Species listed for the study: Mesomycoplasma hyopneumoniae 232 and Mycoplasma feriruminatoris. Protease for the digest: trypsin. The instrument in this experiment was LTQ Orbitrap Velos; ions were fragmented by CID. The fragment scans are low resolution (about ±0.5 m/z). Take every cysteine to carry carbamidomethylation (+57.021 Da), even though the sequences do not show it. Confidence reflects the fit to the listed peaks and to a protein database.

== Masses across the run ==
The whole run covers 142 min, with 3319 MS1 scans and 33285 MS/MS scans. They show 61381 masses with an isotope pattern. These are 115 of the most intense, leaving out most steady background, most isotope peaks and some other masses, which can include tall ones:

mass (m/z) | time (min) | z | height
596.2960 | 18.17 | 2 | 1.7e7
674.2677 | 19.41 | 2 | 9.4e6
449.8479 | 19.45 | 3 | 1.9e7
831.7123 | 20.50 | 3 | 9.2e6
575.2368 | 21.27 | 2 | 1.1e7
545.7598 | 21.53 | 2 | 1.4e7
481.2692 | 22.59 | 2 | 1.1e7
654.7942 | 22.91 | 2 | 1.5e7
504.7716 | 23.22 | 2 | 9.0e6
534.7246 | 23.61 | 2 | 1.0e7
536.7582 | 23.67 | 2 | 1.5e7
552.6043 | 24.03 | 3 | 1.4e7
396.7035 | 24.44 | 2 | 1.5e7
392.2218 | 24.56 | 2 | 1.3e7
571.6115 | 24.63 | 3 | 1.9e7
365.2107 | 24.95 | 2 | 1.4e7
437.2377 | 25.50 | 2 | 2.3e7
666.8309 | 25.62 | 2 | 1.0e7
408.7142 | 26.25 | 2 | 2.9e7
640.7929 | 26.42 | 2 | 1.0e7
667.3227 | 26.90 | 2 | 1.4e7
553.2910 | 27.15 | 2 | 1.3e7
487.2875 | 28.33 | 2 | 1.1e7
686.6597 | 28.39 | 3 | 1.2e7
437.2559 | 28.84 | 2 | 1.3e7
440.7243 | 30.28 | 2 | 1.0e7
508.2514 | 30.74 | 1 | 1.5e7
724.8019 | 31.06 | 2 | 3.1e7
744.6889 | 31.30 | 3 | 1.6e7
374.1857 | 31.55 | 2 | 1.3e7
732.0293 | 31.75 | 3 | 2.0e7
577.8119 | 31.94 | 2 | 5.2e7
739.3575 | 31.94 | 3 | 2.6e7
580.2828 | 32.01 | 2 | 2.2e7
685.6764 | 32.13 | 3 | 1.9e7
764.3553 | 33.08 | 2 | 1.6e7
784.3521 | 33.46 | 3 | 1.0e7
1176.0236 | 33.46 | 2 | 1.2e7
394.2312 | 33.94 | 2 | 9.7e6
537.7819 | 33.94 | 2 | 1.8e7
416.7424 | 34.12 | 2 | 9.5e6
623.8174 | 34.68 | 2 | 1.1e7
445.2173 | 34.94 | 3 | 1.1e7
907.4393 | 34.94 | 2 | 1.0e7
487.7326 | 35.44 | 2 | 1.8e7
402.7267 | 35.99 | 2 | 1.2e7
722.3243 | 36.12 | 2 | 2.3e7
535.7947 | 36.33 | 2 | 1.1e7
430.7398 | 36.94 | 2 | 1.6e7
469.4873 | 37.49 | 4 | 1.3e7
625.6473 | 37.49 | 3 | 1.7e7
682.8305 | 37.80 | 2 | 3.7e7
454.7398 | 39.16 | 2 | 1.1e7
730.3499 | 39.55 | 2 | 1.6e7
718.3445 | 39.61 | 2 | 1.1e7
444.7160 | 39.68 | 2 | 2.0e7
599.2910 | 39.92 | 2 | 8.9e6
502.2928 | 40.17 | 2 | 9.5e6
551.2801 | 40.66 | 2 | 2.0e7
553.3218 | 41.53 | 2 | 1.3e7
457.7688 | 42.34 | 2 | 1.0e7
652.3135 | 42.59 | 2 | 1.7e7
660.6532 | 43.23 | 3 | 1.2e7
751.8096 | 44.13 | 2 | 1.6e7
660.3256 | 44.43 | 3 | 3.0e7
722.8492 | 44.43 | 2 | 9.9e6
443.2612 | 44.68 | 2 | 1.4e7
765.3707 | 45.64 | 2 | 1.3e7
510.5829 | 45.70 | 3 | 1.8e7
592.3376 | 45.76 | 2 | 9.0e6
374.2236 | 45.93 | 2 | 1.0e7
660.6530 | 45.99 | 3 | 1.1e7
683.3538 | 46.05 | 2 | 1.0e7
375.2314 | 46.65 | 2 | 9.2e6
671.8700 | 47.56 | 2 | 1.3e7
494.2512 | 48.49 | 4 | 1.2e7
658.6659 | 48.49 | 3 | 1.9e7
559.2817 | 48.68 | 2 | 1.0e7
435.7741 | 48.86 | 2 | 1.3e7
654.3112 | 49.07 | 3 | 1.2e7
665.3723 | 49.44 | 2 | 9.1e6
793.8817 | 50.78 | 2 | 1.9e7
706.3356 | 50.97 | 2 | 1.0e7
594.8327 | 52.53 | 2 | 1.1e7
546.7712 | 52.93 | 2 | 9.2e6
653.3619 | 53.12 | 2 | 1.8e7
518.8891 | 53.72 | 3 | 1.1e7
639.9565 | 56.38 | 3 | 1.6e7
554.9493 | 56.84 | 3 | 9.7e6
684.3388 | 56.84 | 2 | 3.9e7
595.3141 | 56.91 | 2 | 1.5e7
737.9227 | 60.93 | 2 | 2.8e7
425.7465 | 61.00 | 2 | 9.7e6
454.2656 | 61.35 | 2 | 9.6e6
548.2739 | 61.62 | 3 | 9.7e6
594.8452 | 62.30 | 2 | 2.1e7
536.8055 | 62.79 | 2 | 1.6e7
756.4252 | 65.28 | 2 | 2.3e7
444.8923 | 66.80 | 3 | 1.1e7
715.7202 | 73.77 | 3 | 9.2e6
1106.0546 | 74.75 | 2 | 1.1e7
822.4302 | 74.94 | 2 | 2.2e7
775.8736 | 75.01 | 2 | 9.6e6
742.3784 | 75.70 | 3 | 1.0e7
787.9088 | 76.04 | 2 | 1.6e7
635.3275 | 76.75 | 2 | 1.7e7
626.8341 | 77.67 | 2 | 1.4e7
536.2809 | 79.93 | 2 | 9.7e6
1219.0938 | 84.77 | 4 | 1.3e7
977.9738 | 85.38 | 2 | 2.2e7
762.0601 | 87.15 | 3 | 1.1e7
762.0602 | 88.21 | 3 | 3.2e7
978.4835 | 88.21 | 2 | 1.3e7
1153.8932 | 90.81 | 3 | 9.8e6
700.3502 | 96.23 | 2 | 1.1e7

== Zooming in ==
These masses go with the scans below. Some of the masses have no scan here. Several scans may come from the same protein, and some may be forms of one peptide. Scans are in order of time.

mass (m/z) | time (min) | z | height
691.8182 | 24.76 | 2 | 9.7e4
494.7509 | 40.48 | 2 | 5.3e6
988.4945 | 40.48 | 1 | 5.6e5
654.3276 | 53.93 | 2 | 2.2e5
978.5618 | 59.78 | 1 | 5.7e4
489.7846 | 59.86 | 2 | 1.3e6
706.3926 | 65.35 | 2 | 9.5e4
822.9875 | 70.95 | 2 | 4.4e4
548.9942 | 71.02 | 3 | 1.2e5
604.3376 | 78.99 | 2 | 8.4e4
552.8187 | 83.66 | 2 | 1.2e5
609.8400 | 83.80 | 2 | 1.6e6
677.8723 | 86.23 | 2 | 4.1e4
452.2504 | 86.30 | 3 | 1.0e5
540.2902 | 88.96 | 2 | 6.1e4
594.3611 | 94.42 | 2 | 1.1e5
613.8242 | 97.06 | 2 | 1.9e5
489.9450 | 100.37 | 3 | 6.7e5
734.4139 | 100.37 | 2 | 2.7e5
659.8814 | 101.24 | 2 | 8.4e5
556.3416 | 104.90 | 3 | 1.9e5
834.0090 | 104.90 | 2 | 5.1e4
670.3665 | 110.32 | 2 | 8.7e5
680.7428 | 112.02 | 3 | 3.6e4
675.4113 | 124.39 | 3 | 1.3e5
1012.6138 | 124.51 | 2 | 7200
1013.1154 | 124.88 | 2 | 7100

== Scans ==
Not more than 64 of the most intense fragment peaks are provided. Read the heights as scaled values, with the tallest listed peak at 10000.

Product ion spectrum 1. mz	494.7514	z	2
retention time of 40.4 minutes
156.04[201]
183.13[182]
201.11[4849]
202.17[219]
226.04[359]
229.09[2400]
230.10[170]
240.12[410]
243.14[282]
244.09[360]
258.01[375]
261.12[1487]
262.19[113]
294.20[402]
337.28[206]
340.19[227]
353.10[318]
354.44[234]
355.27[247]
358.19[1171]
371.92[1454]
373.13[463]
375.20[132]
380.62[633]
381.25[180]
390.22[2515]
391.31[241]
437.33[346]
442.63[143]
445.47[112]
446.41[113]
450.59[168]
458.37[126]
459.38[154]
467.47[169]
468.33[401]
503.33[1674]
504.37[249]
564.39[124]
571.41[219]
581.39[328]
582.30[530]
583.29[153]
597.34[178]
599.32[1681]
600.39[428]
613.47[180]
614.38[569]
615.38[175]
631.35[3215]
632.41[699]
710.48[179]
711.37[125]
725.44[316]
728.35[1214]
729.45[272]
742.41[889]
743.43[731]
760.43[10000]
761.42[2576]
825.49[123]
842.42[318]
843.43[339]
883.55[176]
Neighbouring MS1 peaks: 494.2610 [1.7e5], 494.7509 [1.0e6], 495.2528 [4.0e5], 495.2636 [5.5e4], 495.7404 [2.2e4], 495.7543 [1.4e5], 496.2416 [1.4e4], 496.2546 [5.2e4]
Proposed peptide: DIEQLENK (99%)
From: Surface lipoprotein (p65, Q5ZZN0, Mesomycoplasma hyopneumoniae)
Peak assignments:
y6: 760.43
a2: 201.11
y5: 631.35
y6 13C: 761.42
y3: 390.22
b2: 229.09
b5: 599.32
y4: 503.33
y2: 261.12
y6-18(2+): 371.92
b6: 728.35
b3: 358.19
y6-18: 742.41
y5 13C: 632.41
y5-17: 614.38
b5-17: 582.30
b5 13C: 600.39
b4-18: 468.33
y7(2+): 437.33
b5-18: 581.39
b7: 842.42
b6 13C: 729.45
y4 13C: 504.37
y3 13C: 391.31
b3-18: 340.19
a5: 571.41
y5-17 13C: 615.38
b5-17 13C: 583.29

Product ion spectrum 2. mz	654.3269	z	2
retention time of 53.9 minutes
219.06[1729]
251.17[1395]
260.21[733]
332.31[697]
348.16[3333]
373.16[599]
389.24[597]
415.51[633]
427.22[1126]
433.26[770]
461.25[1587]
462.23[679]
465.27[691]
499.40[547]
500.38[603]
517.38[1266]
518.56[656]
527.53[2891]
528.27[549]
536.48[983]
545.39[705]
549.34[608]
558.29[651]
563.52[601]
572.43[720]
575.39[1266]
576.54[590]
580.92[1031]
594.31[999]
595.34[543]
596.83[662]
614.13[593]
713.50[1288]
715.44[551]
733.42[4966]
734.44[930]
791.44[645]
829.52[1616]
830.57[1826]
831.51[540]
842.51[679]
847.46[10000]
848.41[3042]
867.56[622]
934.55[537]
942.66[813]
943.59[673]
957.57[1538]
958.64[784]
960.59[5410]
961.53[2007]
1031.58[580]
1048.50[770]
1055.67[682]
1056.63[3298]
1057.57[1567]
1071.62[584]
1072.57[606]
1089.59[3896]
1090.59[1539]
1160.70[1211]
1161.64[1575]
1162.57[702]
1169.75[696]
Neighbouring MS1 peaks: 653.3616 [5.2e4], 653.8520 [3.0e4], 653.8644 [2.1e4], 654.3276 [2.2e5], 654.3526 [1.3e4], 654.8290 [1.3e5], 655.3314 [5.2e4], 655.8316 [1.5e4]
Proposed peptide: FAELNTDQEIK (99%)
From: Surface lipoprotein (p65, Q5ZZN0, Mesomycoplasma hyopneumoniae)
Peak assignments:
y7: 847.46
y8: 960.59
y6: 733.42
y9: 1089.59
b3: 348.16
y7 13C: 848.41
y8 13C: 961.53
b2: 219.06
y7-18: 829.52
b4: 461.25
b10: 1161.64
y9 13C: 1090.59
y4: 517.38
b5: 575.39
y10: 1160.70
y10(2+): 580.92
y9-18(2+): 536.48
y6 13C: 734.44
a4: 433.26
b9: 1048.50
y2: 260.21
y9(2+): 545.39
b10 13C: 1162.57
b4 13C: 462.23
b5-17: 558.29
b7: 791.44
y9-17: 1072.57
y4-17: 500.38
y3: 389.24
b5 13C: 576.54
y9-18: 1071.62
b9-17: 1031.58
y6-18: 715.44
y4-18: 499.40

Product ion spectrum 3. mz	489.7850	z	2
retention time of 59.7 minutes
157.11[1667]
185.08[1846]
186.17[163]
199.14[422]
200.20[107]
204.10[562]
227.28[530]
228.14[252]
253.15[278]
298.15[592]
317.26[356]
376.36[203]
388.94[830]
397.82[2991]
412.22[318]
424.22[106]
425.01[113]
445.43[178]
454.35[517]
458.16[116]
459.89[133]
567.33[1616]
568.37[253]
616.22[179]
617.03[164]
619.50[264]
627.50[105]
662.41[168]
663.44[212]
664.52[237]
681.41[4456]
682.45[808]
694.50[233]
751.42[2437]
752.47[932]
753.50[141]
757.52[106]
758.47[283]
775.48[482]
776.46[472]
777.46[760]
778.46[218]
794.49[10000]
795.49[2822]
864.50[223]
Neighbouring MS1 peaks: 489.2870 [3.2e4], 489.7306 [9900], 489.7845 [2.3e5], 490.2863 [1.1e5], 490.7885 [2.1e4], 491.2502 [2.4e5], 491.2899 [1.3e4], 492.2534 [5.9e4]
Proposed peptide: AIINSYLGK (99%)
From: Surface lipoprotein (p65, Q5ZZN0, Mesomycoplasma hyopneumoniae)
Peak assignments:
y7: 794.49
y6: 681.41
y7(2+): 397.82
y7 13C: 795.49
b2: 185.08
a2: 157.11
y5: 567.33
y7-18(2+): 388.94
y6 13C: 682.45
y7-17: 777.46
b3: 298.15
y2: 204.10
y8(2+): 454.35
b7: 775.48
y3: 317.26
b4: 412.22
b7-17: 758.47
y5 13C: 568.37
y7-17 13C: 778.46
y6-18: 663.44
b6: 662.41

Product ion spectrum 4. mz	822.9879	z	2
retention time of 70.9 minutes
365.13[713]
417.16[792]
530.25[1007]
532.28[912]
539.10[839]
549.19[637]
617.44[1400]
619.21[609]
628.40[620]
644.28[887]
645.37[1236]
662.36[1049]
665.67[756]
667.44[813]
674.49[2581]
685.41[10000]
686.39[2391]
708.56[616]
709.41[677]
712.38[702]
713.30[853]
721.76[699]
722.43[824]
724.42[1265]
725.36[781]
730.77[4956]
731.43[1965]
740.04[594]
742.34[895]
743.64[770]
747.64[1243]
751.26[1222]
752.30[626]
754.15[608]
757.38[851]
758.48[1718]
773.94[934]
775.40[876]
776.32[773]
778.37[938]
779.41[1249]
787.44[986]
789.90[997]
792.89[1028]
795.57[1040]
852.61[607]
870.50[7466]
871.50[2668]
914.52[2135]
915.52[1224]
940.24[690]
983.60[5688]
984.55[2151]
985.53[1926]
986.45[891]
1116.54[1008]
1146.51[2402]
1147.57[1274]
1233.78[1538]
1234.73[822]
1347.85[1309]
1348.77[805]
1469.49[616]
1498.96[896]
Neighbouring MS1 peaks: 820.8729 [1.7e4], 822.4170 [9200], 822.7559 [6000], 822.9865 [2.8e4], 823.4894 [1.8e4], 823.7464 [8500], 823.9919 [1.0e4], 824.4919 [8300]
Compared with scan 3, this peptide measures about 666.41 Da heavier. Shared peaks include that scan's b6 and b7. Shifted by that mass, divided by the ion's charge: that scan's y2 to 870.50 (y9 here), y3 to 983.60 (y10 here), y5 to 1233.78 (y12 here), y6 to 1347.85 (y13 here), y7(2+) to 730.77 (y14(2+) here).
Proposed peptide: AIINSYLGKPAGSLIK (99%)
From: Surface lipoprotein (p65, Q5ZZN0, Mesomycoplasma hyopneumoniae)
Peak assignments:
y7: 685.41
y9: 870.50
y10: 983.60
y14(2+): 730.77
y9 13C: 871.50
y13(2+): 674.49
y7 13C: 686.39
y10 13C: 984.55
b7-17: 758.48
y12: 1233.78
y12(2+): 617.44
y13: 1347.85
b6-17: 645.37
b6: 662.36
y15(2+): 787.44
b15: 1498.96
b6-18: 644.28
b7: 775.40
b7-18: 757.38
y12 13C: 1234.73
y7-18: 667.44
y13 13C: 1348.77
y9-18: 852.61

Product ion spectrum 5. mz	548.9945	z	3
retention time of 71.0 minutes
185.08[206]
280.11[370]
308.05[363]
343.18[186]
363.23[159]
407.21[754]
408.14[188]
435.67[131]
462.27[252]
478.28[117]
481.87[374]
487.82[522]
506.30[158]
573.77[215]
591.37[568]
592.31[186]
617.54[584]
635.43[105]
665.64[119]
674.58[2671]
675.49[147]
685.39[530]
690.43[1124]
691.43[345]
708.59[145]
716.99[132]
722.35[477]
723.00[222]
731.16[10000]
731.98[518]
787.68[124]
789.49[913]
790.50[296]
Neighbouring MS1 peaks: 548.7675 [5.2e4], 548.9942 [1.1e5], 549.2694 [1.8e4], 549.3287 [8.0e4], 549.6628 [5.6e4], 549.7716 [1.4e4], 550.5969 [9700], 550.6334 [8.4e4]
Same neutral mass as scan 4, at another charge and at about the same time. Recurring here: scan 4's y7, y12(2+), y13(2+) and y14(2+).
Proposed peptide: AIINSYLGKPAGSLIK (99%)
From: Surface lipoprotein (p65, Q5ZZN0, Mesomycoplasma hyopneumoniae)
Peak assignments:
y14(2+): 731.16
y13(2+): 674.58
y8(2+): 407.21
y12(2+): 617.54
y7: 685.39
y14(3+): 487.82
b3-18: 280.11
y11(2+): 573.77
b2: 185.08

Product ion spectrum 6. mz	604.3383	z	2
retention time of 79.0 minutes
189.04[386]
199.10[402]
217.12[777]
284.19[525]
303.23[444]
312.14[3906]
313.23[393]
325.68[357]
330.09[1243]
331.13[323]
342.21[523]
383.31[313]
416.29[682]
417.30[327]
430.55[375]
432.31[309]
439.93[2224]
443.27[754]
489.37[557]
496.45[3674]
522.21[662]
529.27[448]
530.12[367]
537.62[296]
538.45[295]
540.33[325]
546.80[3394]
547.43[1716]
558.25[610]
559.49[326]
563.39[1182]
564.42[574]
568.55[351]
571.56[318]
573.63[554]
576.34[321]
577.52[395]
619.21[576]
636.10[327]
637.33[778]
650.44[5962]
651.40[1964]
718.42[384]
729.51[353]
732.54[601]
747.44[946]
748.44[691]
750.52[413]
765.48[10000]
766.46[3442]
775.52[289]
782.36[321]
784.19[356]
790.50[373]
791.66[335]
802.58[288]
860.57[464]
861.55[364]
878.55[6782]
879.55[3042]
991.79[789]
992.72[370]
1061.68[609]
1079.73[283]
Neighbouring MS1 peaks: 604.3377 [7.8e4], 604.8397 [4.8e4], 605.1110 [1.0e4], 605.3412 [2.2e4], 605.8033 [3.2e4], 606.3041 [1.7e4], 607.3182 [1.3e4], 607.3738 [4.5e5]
Proposed peptide: DTIIDSFIRK (99%)
From: Surface lipoprotein (p65, Q5ZZN0, Mesomycoplasma hyopneumoniae)
Peak assignments:
y6: 765.48
y7: 878.55
y5: 650.44
b3-18: 312.14
y8(2+): 496.45
y6 13C: 766.46
y9(2+): 546.80
y7 13C: 879.55
y7(2+): 439.93
y5 13C: 651.40
b3: 330.09
y4: 563.39
y6-18: 747.44
b2: 217.12
b4: 443.27
y3: 416.29
b5: 558.25
b9: 1061.68
y4 13C: 564.42
y7-18: 860.57
y2: 303.23
b2-18: 199.10
a2: 189.04
b5-18: 540.33

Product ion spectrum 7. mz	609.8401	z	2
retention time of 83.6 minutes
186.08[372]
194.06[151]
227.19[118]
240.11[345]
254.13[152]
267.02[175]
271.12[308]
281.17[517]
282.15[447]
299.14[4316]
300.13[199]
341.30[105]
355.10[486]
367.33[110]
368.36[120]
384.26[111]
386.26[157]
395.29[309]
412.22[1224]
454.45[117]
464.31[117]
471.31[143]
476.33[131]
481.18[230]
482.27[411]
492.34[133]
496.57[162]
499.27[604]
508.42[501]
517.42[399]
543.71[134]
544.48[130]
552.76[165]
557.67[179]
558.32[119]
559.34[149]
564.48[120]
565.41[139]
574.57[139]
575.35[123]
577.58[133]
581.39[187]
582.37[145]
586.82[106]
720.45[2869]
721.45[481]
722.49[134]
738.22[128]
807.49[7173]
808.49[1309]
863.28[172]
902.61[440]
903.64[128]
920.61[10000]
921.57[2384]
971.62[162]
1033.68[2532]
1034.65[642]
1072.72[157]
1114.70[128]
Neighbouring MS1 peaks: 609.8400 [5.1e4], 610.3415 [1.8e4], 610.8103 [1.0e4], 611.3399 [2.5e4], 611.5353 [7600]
Proposed peptide: NAILSPFDLTK (99%)
From: Surface lipoprotein (p65, Q5ZZN0, Mesomycoplasma hyopneumoniae)
Peak assignments:
y8: 920.61
y7: 807.49
b3: 299.14
y6: 720.45
y9: 1033.68
y8 13C: 921.57
y7 13C: 808.49
b4: 412.22
y9 13C: 1034.65
b5: 499.27
b3-18: 281.17
y9-18(2+): 508.42
y6 13C: 721.45
y8-18: 902.61
b5-17: 482.27
y9(2+): 517.42
b2: 186.08
b4-17: 395.29
a3: 271.12
b5-18: 481.18
y8-18 13C: 903.64

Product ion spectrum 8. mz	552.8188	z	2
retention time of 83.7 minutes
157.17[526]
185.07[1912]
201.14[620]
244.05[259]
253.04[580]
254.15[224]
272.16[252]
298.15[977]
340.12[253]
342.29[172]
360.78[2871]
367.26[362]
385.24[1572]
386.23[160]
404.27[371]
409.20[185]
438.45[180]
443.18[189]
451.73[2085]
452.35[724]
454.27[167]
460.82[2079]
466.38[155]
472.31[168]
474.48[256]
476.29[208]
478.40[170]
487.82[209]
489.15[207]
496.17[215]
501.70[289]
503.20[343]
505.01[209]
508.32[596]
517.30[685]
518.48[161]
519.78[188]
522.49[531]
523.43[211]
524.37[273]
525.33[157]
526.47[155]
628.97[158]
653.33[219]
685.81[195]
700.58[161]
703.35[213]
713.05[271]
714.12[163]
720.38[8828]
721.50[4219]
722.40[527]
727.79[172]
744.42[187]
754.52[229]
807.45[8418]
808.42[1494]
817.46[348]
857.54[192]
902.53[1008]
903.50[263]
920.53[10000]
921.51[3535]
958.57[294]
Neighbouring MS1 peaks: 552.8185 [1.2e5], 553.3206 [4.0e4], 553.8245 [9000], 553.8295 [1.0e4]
Against scan 7, the neutral mass is about 114.04 Da lighter. Shared peaks include that scan's y6, y7, y8 and y9(2+). Moved by the same mass: scan 7's b3 to 185.07 (b2 here), b4 to 298.15 (b3 here), b5 to 385.24 (b4 here).
Proposed peptide: AILSPFDLTK (99%)
From: Surface lipoprotein (p65, Q5ZZN0, Mesomycoplasma hyopneumoniae)
Peak assignments:
y8: 920.53
y6: 720.38
y7: 807.45
y6 13C: 721.50
y8 13C: 921.51
y6(2+): 360.78
y8-18(2+): 451.73
y8(2+): 460.82
b2: 185.07
b4: 385.24
y7 13C: 808.42
y8-18: 902.53
b3: 298.15
y9(2+): 517.30
a2: 157.17
y7(2+): 404.27
b4-18: 367.26
b9: 958.57
y6-17: 703.35
y4: 476.29
b7: 744.42
b4 13C: 386.23

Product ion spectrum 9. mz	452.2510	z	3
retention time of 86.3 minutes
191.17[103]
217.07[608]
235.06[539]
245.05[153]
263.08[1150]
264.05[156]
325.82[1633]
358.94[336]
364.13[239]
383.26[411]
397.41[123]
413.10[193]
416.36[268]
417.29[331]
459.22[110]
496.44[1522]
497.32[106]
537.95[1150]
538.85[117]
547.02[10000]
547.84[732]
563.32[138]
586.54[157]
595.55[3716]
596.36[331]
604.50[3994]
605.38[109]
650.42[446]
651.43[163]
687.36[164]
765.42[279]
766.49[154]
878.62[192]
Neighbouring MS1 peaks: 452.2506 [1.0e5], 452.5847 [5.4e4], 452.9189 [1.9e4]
Compared with scan 6, this peptide measures about 147.07 Da heavier. Shared peaks include that scan's y3, y5, y6, y8(2+) and y9(2+). Moved by the same mass: scan 6's b2 to 364.13 (b3 here).
Proposed peptide: FDTIIDSFIRK (99%)
From: Surface lipoprotein (p65, Q5ZZN0, Mesomycoplasma hyopneumoniae)
Peak assignments:
y9(2+): 547.02
y10(2+): 604.50
y5(2+): 325.82
y8(2+): 496.44
b2: 263.08
y9-18(2+): 537.95
a2: 235.06
y5: 650.42
y6(2+): 383.26
y6: 765.42
y3: 416.36
b3: 364.13
y5 13C: 651.43
y6 13C: 766.49

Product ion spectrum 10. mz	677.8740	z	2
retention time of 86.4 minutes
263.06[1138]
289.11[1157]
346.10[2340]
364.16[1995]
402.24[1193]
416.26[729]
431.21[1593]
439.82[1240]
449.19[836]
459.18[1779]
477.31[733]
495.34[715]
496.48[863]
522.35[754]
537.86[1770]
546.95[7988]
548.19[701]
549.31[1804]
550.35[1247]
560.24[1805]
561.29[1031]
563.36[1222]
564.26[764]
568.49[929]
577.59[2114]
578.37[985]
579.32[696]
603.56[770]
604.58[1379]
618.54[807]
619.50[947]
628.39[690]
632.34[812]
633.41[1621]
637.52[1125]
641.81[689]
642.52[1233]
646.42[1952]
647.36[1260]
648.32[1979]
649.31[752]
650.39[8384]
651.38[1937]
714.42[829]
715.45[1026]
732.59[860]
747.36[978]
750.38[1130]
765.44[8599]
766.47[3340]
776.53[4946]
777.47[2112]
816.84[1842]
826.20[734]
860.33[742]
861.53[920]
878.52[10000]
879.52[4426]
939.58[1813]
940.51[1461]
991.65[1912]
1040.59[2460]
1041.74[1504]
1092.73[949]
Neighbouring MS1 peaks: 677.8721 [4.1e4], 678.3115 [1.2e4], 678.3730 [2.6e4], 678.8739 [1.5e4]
The same neutral mass as scan 9, in a different charge state and at about the same time. Recurring here: that scan's b2, b3, y3, y5, y6, y8(2+), y9(2+) and y10(2+).
Proposed peptide: FDTIIDSFIRK (99%)
From: Surface lipoprotein (p65, Q5ZZN0, Mesomycoplasma hyopneumoniae)
Peak assignments:
y7: 878.52
y6: 765.44
y5: 650.39
y9(2+): 546.95
y7 13C: 879.52
y6 13C: 766.47
b3-18: 346.10
b3: 364.16
y5 13C: 651.38
y8: 991.65
b8: 939.58
b4-18: 459.18
y5-17: 633.41
y10(2+): 604.58
y7(2+): 439.82
y4: 563.36
b2: 263.06
y9: 1092.73
y7-17: 861.53
y8(2+): 496.48
a4: 449.19
b4: 477.31
y3: 416.26

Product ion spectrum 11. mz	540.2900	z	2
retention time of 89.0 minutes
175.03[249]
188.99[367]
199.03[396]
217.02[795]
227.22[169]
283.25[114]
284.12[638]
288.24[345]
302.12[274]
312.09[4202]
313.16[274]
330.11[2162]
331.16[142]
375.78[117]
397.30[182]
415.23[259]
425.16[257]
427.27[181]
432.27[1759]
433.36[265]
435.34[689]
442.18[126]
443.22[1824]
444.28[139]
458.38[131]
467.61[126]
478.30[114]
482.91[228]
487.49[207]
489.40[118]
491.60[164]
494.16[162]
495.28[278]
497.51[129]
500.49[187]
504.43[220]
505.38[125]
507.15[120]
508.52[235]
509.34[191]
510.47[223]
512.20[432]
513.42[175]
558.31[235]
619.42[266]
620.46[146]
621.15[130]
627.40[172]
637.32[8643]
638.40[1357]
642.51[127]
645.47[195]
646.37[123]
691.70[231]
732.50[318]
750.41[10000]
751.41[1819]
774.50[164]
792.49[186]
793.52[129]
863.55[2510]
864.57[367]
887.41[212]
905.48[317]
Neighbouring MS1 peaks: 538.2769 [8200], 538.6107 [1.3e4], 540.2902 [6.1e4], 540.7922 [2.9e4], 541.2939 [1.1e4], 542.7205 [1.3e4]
Relative to scan 6, the neutral mass is about 128.10 Da lighter. Shared peaks include scan 6's b2, b3, b4 and b5. Moved by the same mass: scan 6's y2 to 175.03 (y1 here), y3 to 288.24 (y2 here), y4 to 435.34 (y3 here), y6 to 637.32 (y5 here), y7 to 750.41 (y6 here).
Proposed peptide: DTIIDSFIR (99%)
From: Surface lipoprotein (p65, Q5ZZN0, Mesomycoplasma hyopneumoniae)
Peak assignments:
y6: 750.41
y5: 637.32
b3-18: 312.09
y7: 863.55
b3: 330.11
b4: 443.22
y6 13C: 751.41
y7(2+): 432.27
y5 13C: 638.40
b2: 217.02
y3: 435.34
b2-18: 199.03
y7 13C: 864.57
a2: 188.99
y2: 288.24
y6-18: 732.50
b8: 905.48
a3: 302.12
y5-18: 619.42
a4: 415.23
b4-18: 425.16
y1: 175.03
b5: 558.31
y8(2+): 482.91
y4-18: 504.43
b8-18: 887.41
b4 13C: 444.28

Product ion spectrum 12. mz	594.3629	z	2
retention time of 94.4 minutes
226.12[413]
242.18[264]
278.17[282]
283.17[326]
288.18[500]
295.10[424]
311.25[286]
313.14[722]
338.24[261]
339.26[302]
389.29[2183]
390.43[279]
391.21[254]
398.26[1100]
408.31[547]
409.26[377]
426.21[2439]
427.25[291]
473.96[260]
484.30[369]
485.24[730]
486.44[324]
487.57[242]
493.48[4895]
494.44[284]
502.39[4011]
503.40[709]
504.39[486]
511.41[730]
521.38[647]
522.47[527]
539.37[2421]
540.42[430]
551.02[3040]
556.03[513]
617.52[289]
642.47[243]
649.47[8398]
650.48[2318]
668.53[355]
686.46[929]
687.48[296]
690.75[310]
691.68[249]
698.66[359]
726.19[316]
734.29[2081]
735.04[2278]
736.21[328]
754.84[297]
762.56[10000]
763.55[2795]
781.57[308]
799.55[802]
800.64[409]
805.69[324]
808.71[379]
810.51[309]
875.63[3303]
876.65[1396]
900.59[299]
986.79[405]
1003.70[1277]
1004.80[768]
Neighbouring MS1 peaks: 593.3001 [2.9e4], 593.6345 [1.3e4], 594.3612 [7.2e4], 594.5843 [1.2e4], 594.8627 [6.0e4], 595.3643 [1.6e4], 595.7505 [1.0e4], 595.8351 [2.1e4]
Proposed peptide: SPQILFLTLR (99%)
From: Surface lipoprotein (p65, Q5ZZN0, Mesomycoplasma hyopneumoniae)
Peak assignments:
y6: 762.56
y5: 649.47
y8-18(2+): 493.48
y4: 502.39
y7: 875.63
y9(2+): 551.02
y6 13C: 763.55
b4: 426.21
b5: 539.37
y5 13C: 650.48
y3: 389.29
y7 13C: 876.65
y8: 1003.70
a4: 398.26
b6: 686.46
b7: 799.55
y8 13C: 1004.80
a5: 511.41
b3: 313.14
y4 13C: 503.40
b5-18: 521.38
b4-18: 408.31
y2: 288.18
b5 13C: 540.42
b3-18: 295.10
b7 13C: 800.64
b6-18: 668.53
b7-18: 781.57
b8: 900.59
b6 13C: 687.48
b4 13C: 427.25
y3 13C: 390.43

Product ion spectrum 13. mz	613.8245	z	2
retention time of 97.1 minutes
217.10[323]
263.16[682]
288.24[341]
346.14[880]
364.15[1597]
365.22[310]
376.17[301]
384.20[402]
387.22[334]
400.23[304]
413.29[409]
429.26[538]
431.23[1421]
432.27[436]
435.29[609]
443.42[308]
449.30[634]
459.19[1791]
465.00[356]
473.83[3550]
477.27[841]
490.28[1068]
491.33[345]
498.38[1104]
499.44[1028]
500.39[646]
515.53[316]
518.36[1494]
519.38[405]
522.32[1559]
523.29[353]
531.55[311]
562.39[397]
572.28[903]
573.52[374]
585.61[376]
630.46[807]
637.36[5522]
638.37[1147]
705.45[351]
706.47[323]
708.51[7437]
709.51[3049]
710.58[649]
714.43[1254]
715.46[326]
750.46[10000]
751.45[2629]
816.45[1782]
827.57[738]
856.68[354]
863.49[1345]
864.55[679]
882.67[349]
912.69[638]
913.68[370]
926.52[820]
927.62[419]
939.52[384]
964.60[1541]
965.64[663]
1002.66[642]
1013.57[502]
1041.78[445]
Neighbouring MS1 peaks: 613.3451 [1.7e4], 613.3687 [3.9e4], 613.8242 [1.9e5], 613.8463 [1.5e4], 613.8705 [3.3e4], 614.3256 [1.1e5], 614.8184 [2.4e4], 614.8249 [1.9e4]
Compared with scan 9, this peptide measures about 128.10 Da lighter. The peaks in common include that scan's b2 and b3. Moved by the same mass: that scan's y3 to 288.24 (y2 here), y5 to 522.32 (y4 here), y6 to 637.36 (y5 here).
Proposed peptide: FDTIIDSFIR (99%)
From: Surface lipoprotein (p65, Q5ZZN0, Mesomycoplasma hyopneumoniae)
Peak assignments:
y6: 750.46
y5: 637.36
y8-18(2+): 473.83
y6 13C: 751.45
b4-18: 459.19
b3: 364.15
y4: 522.32
y8: 964.60
y7: 863.49
y5 13C: 638.37
b5-18: 572.28
b3-18: 346.14
b4: 477.27
b2: 263.16
y7 13C: 864.55
y8 13C: 965.64
a4: 449.30
y3: 435.29
a5: 562.39
b8: 939.52
y4 13C: 523.29
b6: 705.45
y2: 288.24
b3 13C: 365.22

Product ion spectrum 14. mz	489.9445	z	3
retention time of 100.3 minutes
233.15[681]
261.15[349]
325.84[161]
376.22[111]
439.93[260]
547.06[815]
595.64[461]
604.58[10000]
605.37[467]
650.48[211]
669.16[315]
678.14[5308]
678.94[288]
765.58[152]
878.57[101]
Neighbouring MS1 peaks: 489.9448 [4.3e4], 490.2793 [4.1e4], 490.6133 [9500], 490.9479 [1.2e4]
Compared with scan 10, this peptide measures about 113.08 Da heavier. The peaks in common include scan 10's y5, y6, y7, y7(2+), y9(2+) and y10(2+). Moved by the same mass: scan 10's b2 to 376.22 (b3 here).
Proposed peptide: IFDTIIDSFIRK (99%)
From: Surface lipoprotein (p65, Q5ZZN0, Mesomycoplasma hyopneumoniae)
Peak assignments:
y10(2+): 604.58
y11(2+): 678.14
y9(2+): 547.06
a2: 233.15
b2: 261.15
y11-18(2+): 669.16
y7(2+): 439.93
y5: 650.48
y6: 765.58
b3: 376.22
y7: 878.57

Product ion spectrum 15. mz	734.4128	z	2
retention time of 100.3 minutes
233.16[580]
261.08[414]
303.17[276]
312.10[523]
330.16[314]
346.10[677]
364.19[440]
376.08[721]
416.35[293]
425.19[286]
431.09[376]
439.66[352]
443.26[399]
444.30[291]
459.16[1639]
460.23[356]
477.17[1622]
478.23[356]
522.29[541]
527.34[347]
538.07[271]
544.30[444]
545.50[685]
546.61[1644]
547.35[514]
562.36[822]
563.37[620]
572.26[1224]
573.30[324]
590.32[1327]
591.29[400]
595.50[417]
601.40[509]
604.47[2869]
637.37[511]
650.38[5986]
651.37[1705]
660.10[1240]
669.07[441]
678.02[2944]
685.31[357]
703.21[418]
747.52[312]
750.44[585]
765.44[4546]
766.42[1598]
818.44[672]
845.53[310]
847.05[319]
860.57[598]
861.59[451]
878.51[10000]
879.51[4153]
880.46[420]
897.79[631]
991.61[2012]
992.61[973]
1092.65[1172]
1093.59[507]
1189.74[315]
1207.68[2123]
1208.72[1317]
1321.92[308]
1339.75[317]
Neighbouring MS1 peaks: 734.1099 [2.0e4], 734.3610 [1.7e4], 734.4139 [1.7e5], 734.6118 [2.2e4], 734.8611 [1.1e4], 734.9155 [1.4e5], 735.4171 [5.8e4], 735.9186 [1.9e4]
Same neutral mass as scan 14, at another charge and at about the same time. Recurring here: that scan's b2, b3, y5, y6, y7, y10(2+) and y11(2+).
Proposed peptide: IFDTIIDSFIRK (99%)
From: Surface lipoprotein (p65, Q5ZZN0, Mesomycoplasma hyopneumoniae)
Peak assignments:
y7: 878.51
y5: 650.38
y6: 765.44
y7 13C: 879.51
y11(2+): 678.02
y10(2+): 604.47
y10: 1207.68
y8: 991.61
y5 13C: 651.37
b4-18: 459.16
b4: 477.17
y6 13C: 766.42
b5: 590.32
y10 13C: 1208.72
b5-18: 572.26
y9: 1092.65
y8 13C: 992.61
a5: 562.36
b3: 376.08
b7: 818.44
y4: 563.37
y7-18: 860.57
a2: 233.16
y9 13C: 1093.59
b2: 261.08
b5 13C: 591.29
b6-18: 685.31
b4 13C: 478.23
y10-18: 1189.74
y3: 416.35
y2: 303.17

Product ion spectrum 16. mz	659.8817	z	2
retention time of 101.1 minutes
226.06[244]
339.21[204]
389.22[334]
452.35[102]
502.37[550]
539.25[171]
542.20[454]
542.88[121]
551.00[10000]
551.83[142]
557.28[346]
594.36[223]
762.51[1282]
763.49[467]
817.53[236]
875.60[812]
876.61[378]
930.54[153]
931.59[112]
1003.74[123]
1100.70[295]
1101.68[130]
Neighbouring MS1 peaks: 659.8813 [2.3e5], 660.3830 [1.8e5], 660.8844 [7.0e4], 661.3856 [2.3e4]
Against scan 12, this peptide measures about 131.04 Da heavier. Shared peaks include scan 12's y3, y4, y6, y7 and y9(2+). Moved by the same mass: scan 12's b4 to 557.28 (b5 here), b6 to 817.53 (b7 here), b7 to 930.54 (b8 here).
Proposed peptide: MSPQILFLTLR (99%)
From: Surface lipoprotein (p65, Q5ZZN0, Mesomycoplasma hyopneumoniae)
Peak assignments:
y9(2+): 551.00
y6: 762.51
y7: 875.60
y4: 502.37
y6 13C: 763.49
y7 13C: 876.61
b5: 557.28
y3: 389.22
y9: 1100.70
b7: 817.53
y10(2+): 594.36
b5-18: 539.25
b8: 930.54
y9 13C: 1101.68
b8 13C: 931.59

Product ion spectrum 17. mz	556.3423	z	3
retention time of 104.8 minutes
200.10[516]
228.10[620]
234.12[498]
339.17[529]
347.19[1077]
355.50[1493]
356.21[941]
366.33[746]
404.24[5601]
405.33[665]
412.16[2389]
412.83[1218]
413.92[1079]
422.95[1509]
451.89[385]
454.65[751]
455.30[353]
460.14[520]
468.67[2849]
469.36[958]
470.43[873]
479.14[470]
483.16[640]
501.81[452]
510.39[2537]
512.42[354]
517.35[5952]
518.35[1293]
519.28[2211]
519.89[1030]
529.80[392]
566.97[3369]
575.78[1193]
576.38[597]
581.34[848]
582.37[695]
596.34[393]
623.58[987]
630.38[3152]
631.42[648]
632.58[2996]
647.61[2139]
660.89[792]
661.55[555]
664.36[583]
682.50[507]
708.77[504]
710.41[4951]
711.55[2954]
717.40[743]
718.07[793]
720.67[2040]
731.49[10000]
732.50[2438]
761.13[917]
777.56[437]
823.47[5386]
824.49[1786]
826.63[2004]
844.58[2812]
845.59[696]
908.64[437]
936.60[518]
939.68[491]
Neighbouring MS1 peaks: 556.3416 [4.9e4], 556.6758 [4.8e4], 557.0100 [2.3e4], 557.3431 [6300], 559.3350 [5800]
Proposed peptide: NLKPEQILTLLGLSK (99%)
From: Surface lipoprotein (p65, Q5ZZN0, Mesomycoplasma hyopneumoniae)
Peak assignments:
y7: 731.49
y5: 517.35
y4: 404.24
b7: 823.47
b6: 710.41
b10-18(2+): 566.97
y6: 630.38
b11(2+): 632.58
b6 13C: 711.55
b8(2+): 468.67
y8: 844.58
b9-18(2+): 510.39
y7 13C: 732.50
b7(2+): 412.16
b9(2+): 519.28
y12-18(2+): 647.61
y13(2+): 720.67
b7 13C: 824.49
y8(2+): 422.95
y5 13C: 518.35
b10(2+): 575.78
y3: 347.19
b11-18(2+): 623.58
b3: 356.21
b14(2+): 761.13
b12(2+): 660.89
y7(2+): 366.33
b13(2+): 717.40
y8 13C: 845.59
y4 13C: 405.33
y6 13C: 631.42
b2: 228.10
b3-17: 339.17
b8: 936.60
a2: 200.10
y2: 234.12
y9-18: 939.68

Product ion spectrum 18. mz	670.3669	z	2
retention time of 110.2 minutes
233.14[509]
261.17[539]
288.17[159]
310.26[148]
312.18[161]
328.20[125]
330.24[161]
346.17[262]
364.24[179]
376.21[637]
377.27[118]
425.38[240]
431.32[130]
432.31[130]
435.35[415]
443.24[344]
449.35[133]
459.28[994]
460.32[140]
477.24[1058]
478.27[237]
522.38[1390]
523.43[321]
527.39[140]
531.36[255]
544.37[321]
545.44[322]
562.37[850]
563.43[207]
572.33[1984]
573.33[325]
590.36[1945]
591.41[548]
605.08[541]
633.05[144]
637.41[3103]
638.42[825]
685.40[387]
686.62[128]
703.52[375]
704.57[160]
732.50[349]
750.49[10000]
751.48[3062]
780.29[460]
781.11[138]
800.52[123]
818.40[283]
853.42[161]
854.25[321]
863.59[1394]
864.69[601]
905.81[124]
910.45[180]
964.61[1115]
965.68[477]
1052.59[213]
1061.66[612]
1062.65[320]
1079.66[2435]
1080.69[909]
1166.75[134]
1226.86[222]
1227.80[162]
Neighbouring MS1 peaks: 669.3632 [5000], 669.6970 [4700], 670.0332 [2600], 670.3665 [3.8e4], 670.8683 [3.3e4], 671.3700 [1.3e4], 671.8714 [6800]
Against scan 13, this peptide measures about 113.08 Da heavier. The peaks in common include scan 13's y3, y4, y5, y6, y7 and y8. Shifted by that mass: scan 13's b2 to 376.21 (b3 here), b3 to 477.24 (b4 here), b4 to 590.36 (b5 here), b6 to 818.40 (b7 here), b8 to 1052.59 (b9 here).
Proposed peptide: IFDTIIDSFIR (99%)
From: Surface lipoprotein (p65, Q5ZZN0, Mesomycoplasma hyopneumoniae)
Peak assignments:
y6: 750.49
y5: 637.41
y6 13C: 751.48
y9: 1079.66
b5-18: 572.33
b5: 590.36
y7: 863.59
y4: 522.38
y8: 964.61
b4: 477.24
b4-18: 459.28
y9 13C: 1080.69
a5: 562.37
y5 13C: 638.42
b3: 376.21
y9-18: 1061.66
y7 13C: 864.69
b5 13C: 591.41
b2: 261.17
a2: 233.14
y8 13C: 965.68
y3: 435.35
b6-18: 685.40
b6: 703.52
y6-18: 732.50
b5-18 13C: 573.33
y4 13C: 523.43
b7: 818.40
y9-18(2+): 531.36
b4 13C: 478.27
b9: 1052.59
b6 13C: 704.57
b4-18 13C: 460.32
b7-18: 800.52
b3 13C: 377.27

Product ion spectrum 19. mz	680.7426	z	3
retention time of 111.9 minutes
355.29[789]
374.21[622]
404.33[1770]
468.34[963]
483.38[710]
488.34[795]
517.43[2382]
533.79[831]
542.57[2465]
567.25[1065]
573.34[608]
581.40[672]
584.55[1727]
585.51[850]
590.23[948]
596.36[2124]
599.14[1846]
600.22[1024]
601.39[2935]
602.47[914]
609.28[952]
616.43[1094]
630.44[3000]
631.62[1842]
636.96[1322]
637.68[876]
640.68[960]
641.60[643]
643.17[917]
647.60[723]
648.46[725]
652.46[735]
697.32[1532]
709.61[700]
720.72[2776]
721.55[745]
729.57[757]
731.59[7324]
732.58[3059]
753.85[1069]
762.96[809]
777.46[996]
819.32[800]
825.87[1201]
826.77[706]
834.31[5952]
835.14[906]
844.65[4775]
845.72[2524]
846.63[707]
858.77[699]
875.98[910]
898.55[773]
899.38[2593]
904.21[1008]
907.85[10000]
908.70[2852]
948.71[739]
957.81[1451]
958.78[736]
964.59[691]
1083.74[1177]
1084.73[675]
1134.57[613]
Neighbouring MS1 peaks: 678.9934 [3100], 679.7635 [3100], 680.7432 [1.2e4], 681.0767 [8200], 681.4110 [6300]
Compared with scan 17, the neutral mass is about 373.20 Da heavier. The peaks in common include that scan's y4, y5, y6, y7, y8 and y13(2+). Shifted by that mass, divided by the ion's charge: that scan's b2 to 601.39 (b5 here), b3 to 729.57 (b6 here), b6 to 1083.74 (b9 here), b11(2+) to 819.32 (b14(2+) here), b13(2+) to 904.21 (b16(2+) here).
Proposed peptide: ILM(+15.99)NLKPEQILTLLGLSK (99%)
From: Surface lipoprotein (p65, Q5ZZN0, Mesomycoplasma hyopneumoniae)
Peak assignments:
y16(2+): 907.85
y7: 731.59
y15(2+): 834.31
y8: 844.65
y7 13C: 732.58
y6: 630.44
b5: 601.39
y13(2+): 720.72
y8 13C: 845.72
b9(2+): 542.57
y5: 517.43
b10(2+) or y11-18(2+): 599.14
y4: 404.33
y9: 957.81
b9: 1083.74
b16(2+): 904.21
y17(3+): 643.17
b5 13C: 602.47
b14(2+): 819.32
b4: 488.34
b6: 729.57
y9 13C: 958.78
b9 13C: 1084.73
b3: 374.21

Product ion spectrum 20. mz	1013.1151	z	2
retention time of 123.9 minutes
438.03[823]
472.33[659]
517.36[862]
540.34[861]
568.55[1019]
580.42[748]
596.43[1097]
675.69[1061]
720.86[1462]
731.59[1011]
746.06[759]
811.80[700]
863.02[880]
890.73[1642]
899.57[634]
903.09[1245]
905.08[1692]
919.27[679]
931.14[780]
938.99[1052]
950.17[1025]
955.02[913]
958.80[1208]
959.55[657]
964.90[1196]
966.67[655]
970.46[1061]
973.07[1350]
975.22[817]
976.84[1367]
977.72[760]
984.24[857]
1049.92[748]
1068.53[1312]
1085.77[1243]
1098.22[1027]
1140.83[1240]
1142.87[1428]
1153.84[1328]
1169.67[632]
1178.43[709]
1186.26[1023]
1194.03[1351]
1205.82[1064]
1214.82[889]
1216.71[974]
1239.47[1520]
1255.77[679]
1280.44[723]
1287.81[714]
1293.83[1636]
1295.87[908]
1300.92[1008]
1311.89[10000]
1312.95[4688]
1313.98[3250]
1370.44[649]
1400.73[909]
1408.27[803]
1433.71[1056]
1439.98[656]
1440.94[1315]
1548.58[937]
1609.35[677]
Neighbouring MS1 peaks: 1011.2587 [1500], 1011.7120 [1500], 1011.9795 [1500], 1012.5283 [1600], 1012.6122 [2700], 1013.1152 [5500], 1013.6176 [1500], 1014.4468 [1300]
Proposed peptide: ILMNLKPEQILTLLGLSK at M+1 (90%)
From: Surface lipoprotein (p65, Q5ZZN0, Mesomycoplasma hyopneumoniae)
Peak assignments:
y12: 1311.89
y12 13C: 1312.95
b11: 1293.83
y10: 1085.77
b5-17: 568.55
y7: 731.59
y11: 1214.82
y5: 517.36
b4: 472.33
y13: 1439.98
y16(2+): 899.57

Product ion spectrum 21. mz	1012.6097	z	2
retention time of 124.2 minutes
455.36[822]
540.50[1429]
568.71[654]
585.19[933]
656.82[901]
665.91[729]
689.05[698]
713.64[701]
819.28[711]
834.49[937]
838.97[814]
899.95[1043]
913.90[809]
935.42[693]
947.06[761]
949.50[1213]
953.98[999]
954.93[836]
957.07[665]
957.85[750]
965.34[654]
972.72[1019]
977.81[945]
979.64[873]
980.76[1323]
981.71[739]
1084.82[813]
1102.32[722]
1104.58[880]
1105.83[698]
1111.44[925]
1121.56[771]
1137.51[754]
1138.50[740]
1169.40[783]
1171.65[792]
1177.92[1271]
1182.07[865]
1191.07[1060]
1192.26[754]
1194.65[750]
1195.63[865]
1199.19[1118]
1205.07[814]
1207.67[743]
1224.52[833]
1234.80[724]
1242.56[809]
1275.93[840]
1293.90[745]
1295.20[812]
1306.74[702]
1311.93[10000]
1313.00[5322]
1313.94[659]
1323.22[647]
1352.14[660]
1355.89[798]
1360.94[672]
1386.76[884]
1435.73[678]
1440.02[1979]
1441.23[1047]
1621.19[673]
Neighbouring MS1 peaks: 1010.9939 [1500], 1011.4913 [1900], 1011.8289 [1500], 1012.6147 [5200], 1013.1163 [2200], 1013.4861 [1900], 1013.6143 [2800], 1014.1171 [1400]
Against scan 19, this peptide measures about 16.00 Da lighter. Shared peaks include that scan's y9 and y15(2+). Shifted by that mass, divided by the ion's charge: scan 19's y16(2+) to 899.95.
Proposed peptide: ILMNLKPEQILTLLGLSK (90%)
From: Surface lipoprotein (p65, Q5ZZN0, Mesomycoplasma hyopneumoniae)
Peak assignments:
y12: 1311.93
y12 13C: 1313.00
y13: 1440.02
y16(2+): 899.95
y15(2+): 834.49
y12(2+): 656.82
b11-18: 1275.93
b4-17: 455.36
y9: 957.85
b14: 1621.19

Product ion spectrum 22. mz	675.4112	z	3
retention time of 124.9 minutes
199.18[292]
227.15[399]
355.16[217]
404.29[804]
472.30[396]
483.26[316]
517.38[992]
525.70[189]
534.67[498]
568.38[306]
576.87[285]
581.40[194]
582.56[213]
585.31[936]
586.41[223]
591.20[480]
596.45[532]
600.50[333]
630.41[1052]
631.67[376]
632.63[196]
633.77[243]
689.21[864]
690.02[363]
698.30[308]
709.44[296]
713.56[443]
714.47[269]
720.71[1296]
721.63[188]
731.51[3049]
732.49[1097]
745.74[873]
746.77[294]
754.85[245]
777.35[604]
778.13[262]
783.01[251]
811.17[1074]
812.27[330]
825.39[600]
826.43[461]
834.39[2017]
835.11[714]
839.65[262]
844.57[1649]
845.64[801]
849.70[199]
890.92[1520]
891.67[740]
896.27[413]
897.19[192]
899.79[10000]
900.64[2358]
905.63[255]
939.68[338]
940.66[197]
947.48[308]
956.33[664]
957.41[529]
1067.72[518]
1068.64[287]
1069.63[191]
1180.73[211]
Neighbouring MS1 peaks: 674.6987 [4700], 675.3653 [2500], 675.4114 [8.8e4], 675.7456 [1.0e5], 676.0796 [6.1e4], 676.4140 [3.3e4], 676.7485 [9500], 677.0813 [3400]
Compared with scan 19, this peptide measures about 15.99 Da lighter. Shared peaks include scan 19's y4, y5, y6, y7, y8, y13(2+) and y15(2+). Shifted by that mass, divided by the ion's charge: that scan's b4 to 472.30, b5 to 585.31, b14(2+) to 811.17, b16(2+) to 896.27, y16(2+) to 899.79.
Proposed peptide: ILMNLKPEQILTLLGLSK (99%)
From: Surface lipoprotein (p65, Q5ZZN0, Mesomycoplasma hyopneumoniae)
Peak assignments:
y16(2+): 899.79
y7: 731.51
y15(2+): 834.39
y8: 844.57
y13(2+): 720.71
y7 13C: 732.49
b14(2+): 811.17
y6: 630.41
y5: 517.38
b5: 585.31
b13-18(2+): 745.74
b12-18(2+): 689.21
y4: 404.29
y8 13C: 845.64
y17(2+): 956.33
b16(2+): 896.27
b2: 227.15
b4: 472.30
b5-17: 568.38
a2: 199.18
b15(2+): 839.65
b5 13C: 586.41
b10: 1180.73

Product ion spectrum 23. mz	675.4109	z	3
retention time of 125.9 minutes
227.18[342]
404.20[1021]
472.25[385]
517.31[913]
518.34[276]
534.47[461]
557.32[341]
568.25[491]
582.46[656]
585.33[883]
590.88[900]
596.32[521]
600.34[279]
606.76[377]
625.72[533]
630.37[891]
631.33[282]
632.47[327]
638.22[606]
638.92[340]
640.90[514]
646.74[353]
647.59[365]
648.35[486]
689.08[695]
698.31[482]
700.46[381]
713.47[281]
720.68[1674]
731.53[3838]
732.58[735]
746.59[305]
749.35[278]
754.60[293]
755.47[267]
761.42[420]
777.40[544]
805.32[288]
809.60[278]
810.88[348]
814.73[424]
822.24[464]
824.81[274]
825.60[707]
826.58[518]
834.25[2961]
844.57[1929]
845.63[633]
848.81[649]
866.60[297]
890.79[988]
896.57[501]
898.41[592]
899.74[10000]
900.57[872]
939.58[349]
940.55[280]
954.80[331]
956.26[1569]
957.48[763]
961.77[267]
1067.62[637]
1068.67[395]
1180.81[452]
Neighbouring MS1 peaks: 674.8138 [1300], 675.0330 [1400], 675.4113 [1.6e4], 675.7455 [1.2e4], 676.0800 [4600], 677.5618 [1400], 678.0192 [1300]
Same precursor as scan 22. Recurring here: that scan's y5, y6, y7, y8, y13(2+), y15(2+), y16(2+) and y17(2+).
Proposed peptide: ILMNLKPEQILTLLGLSK (99%)
From: Surface lipoprotein (p65, Q5ZZN0, Mesomycoplasma hyopneumoniae)
Peak assignments:
y16(2+): 899.74
y7: 731.53
y15(2+): 834.25
y8: 844.57
y13(2+): 720.68
y17(2+): 956.26
y4: 404.20
y16-18(2+): 890.79
y5: 517.31
b10(2+): 590.88
y6: 630.37
b5: 585.33
y7 13C: 732.58
b9: 1067.62
y8 13C: 845.63
b10: 1180.81
b4: 472.25
b2: 227.18
b13(2+): 754.60
y6 13C: 631.33
y5 13C: 518.34

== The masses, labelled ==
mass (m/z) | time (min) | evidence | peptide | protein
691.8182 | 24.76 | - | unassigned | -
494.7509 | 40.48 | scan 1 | DIEQLENK | p65
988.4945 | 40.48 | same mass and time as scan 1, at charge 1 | DIEQLENK | p65
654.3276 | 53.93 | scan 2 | FAELNTDQEIK | p65
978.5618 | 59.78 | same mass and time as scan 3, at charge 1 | AIINSYLGK | p65
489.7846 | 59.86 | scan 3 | AIINSYLGK | p65
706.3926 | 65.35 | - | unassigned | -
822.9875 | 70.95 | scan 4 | AIINSYLGKPAGSLIK | p65
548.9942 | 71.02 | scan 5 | AIINSYLGKPAGSLIK | p65
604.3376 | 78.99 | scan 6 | DTIIDSFIRK | p65
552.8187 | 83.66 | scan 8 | AILSPFDLTK | p65
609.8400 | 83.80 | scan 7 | NAILSPFDLTK | p65
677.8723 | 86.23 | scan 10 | FDTIIDSFIRK | p65
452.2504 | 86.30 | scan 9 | FDTIIDSFIRK | p65
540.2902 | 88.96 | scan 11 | DTIIDSFIR | p65
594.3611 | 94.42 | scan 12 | SPQILFLTLR | p65
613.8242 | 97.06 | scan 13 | FDTIIDSFIR | p65
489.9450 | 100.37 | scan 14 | IFDTIIDSFIRK | p65
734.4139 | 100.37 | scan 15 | IFDTIIDSFIRK | p65
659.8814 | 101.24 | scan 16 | MSPQILFLTLR | p65
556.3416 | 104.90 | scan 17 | NLKPEQILTLLGLSK | p65
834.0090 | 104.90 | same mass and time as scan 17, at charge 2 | NLKPEQILTLLGLSK | p65
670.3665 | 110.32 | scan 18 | IFDTIIDSFIR | p65
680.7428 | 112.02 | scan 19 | ILM(+15.99)NLKPEQILTLLGLSK | p65
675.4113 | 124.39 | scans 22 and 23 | ILMNLKPEQILTLLGLSK | p65
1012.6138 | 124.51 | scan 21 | ILMNLKPEQILTLLGLSK | p65
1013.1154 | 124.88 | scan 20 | ILMNLKPEQILTLLGLSK at M+1 | p65

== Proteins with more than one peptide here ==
- Scans 1, 2, 3, 4, 5, 6, 7, 8, 9, 10, 11, 12, 13, 14, 15, 16, 17, 18, 19, 20, 21, 22 and 23: 16 peptides of Surface lipoprotein (p65, Q5ZZN0, Mesomycoplasma hyopneumoniae). These scans cover residues 454-477, 488-499, 504-514, 518-539 and 548-565 of its 627 residues.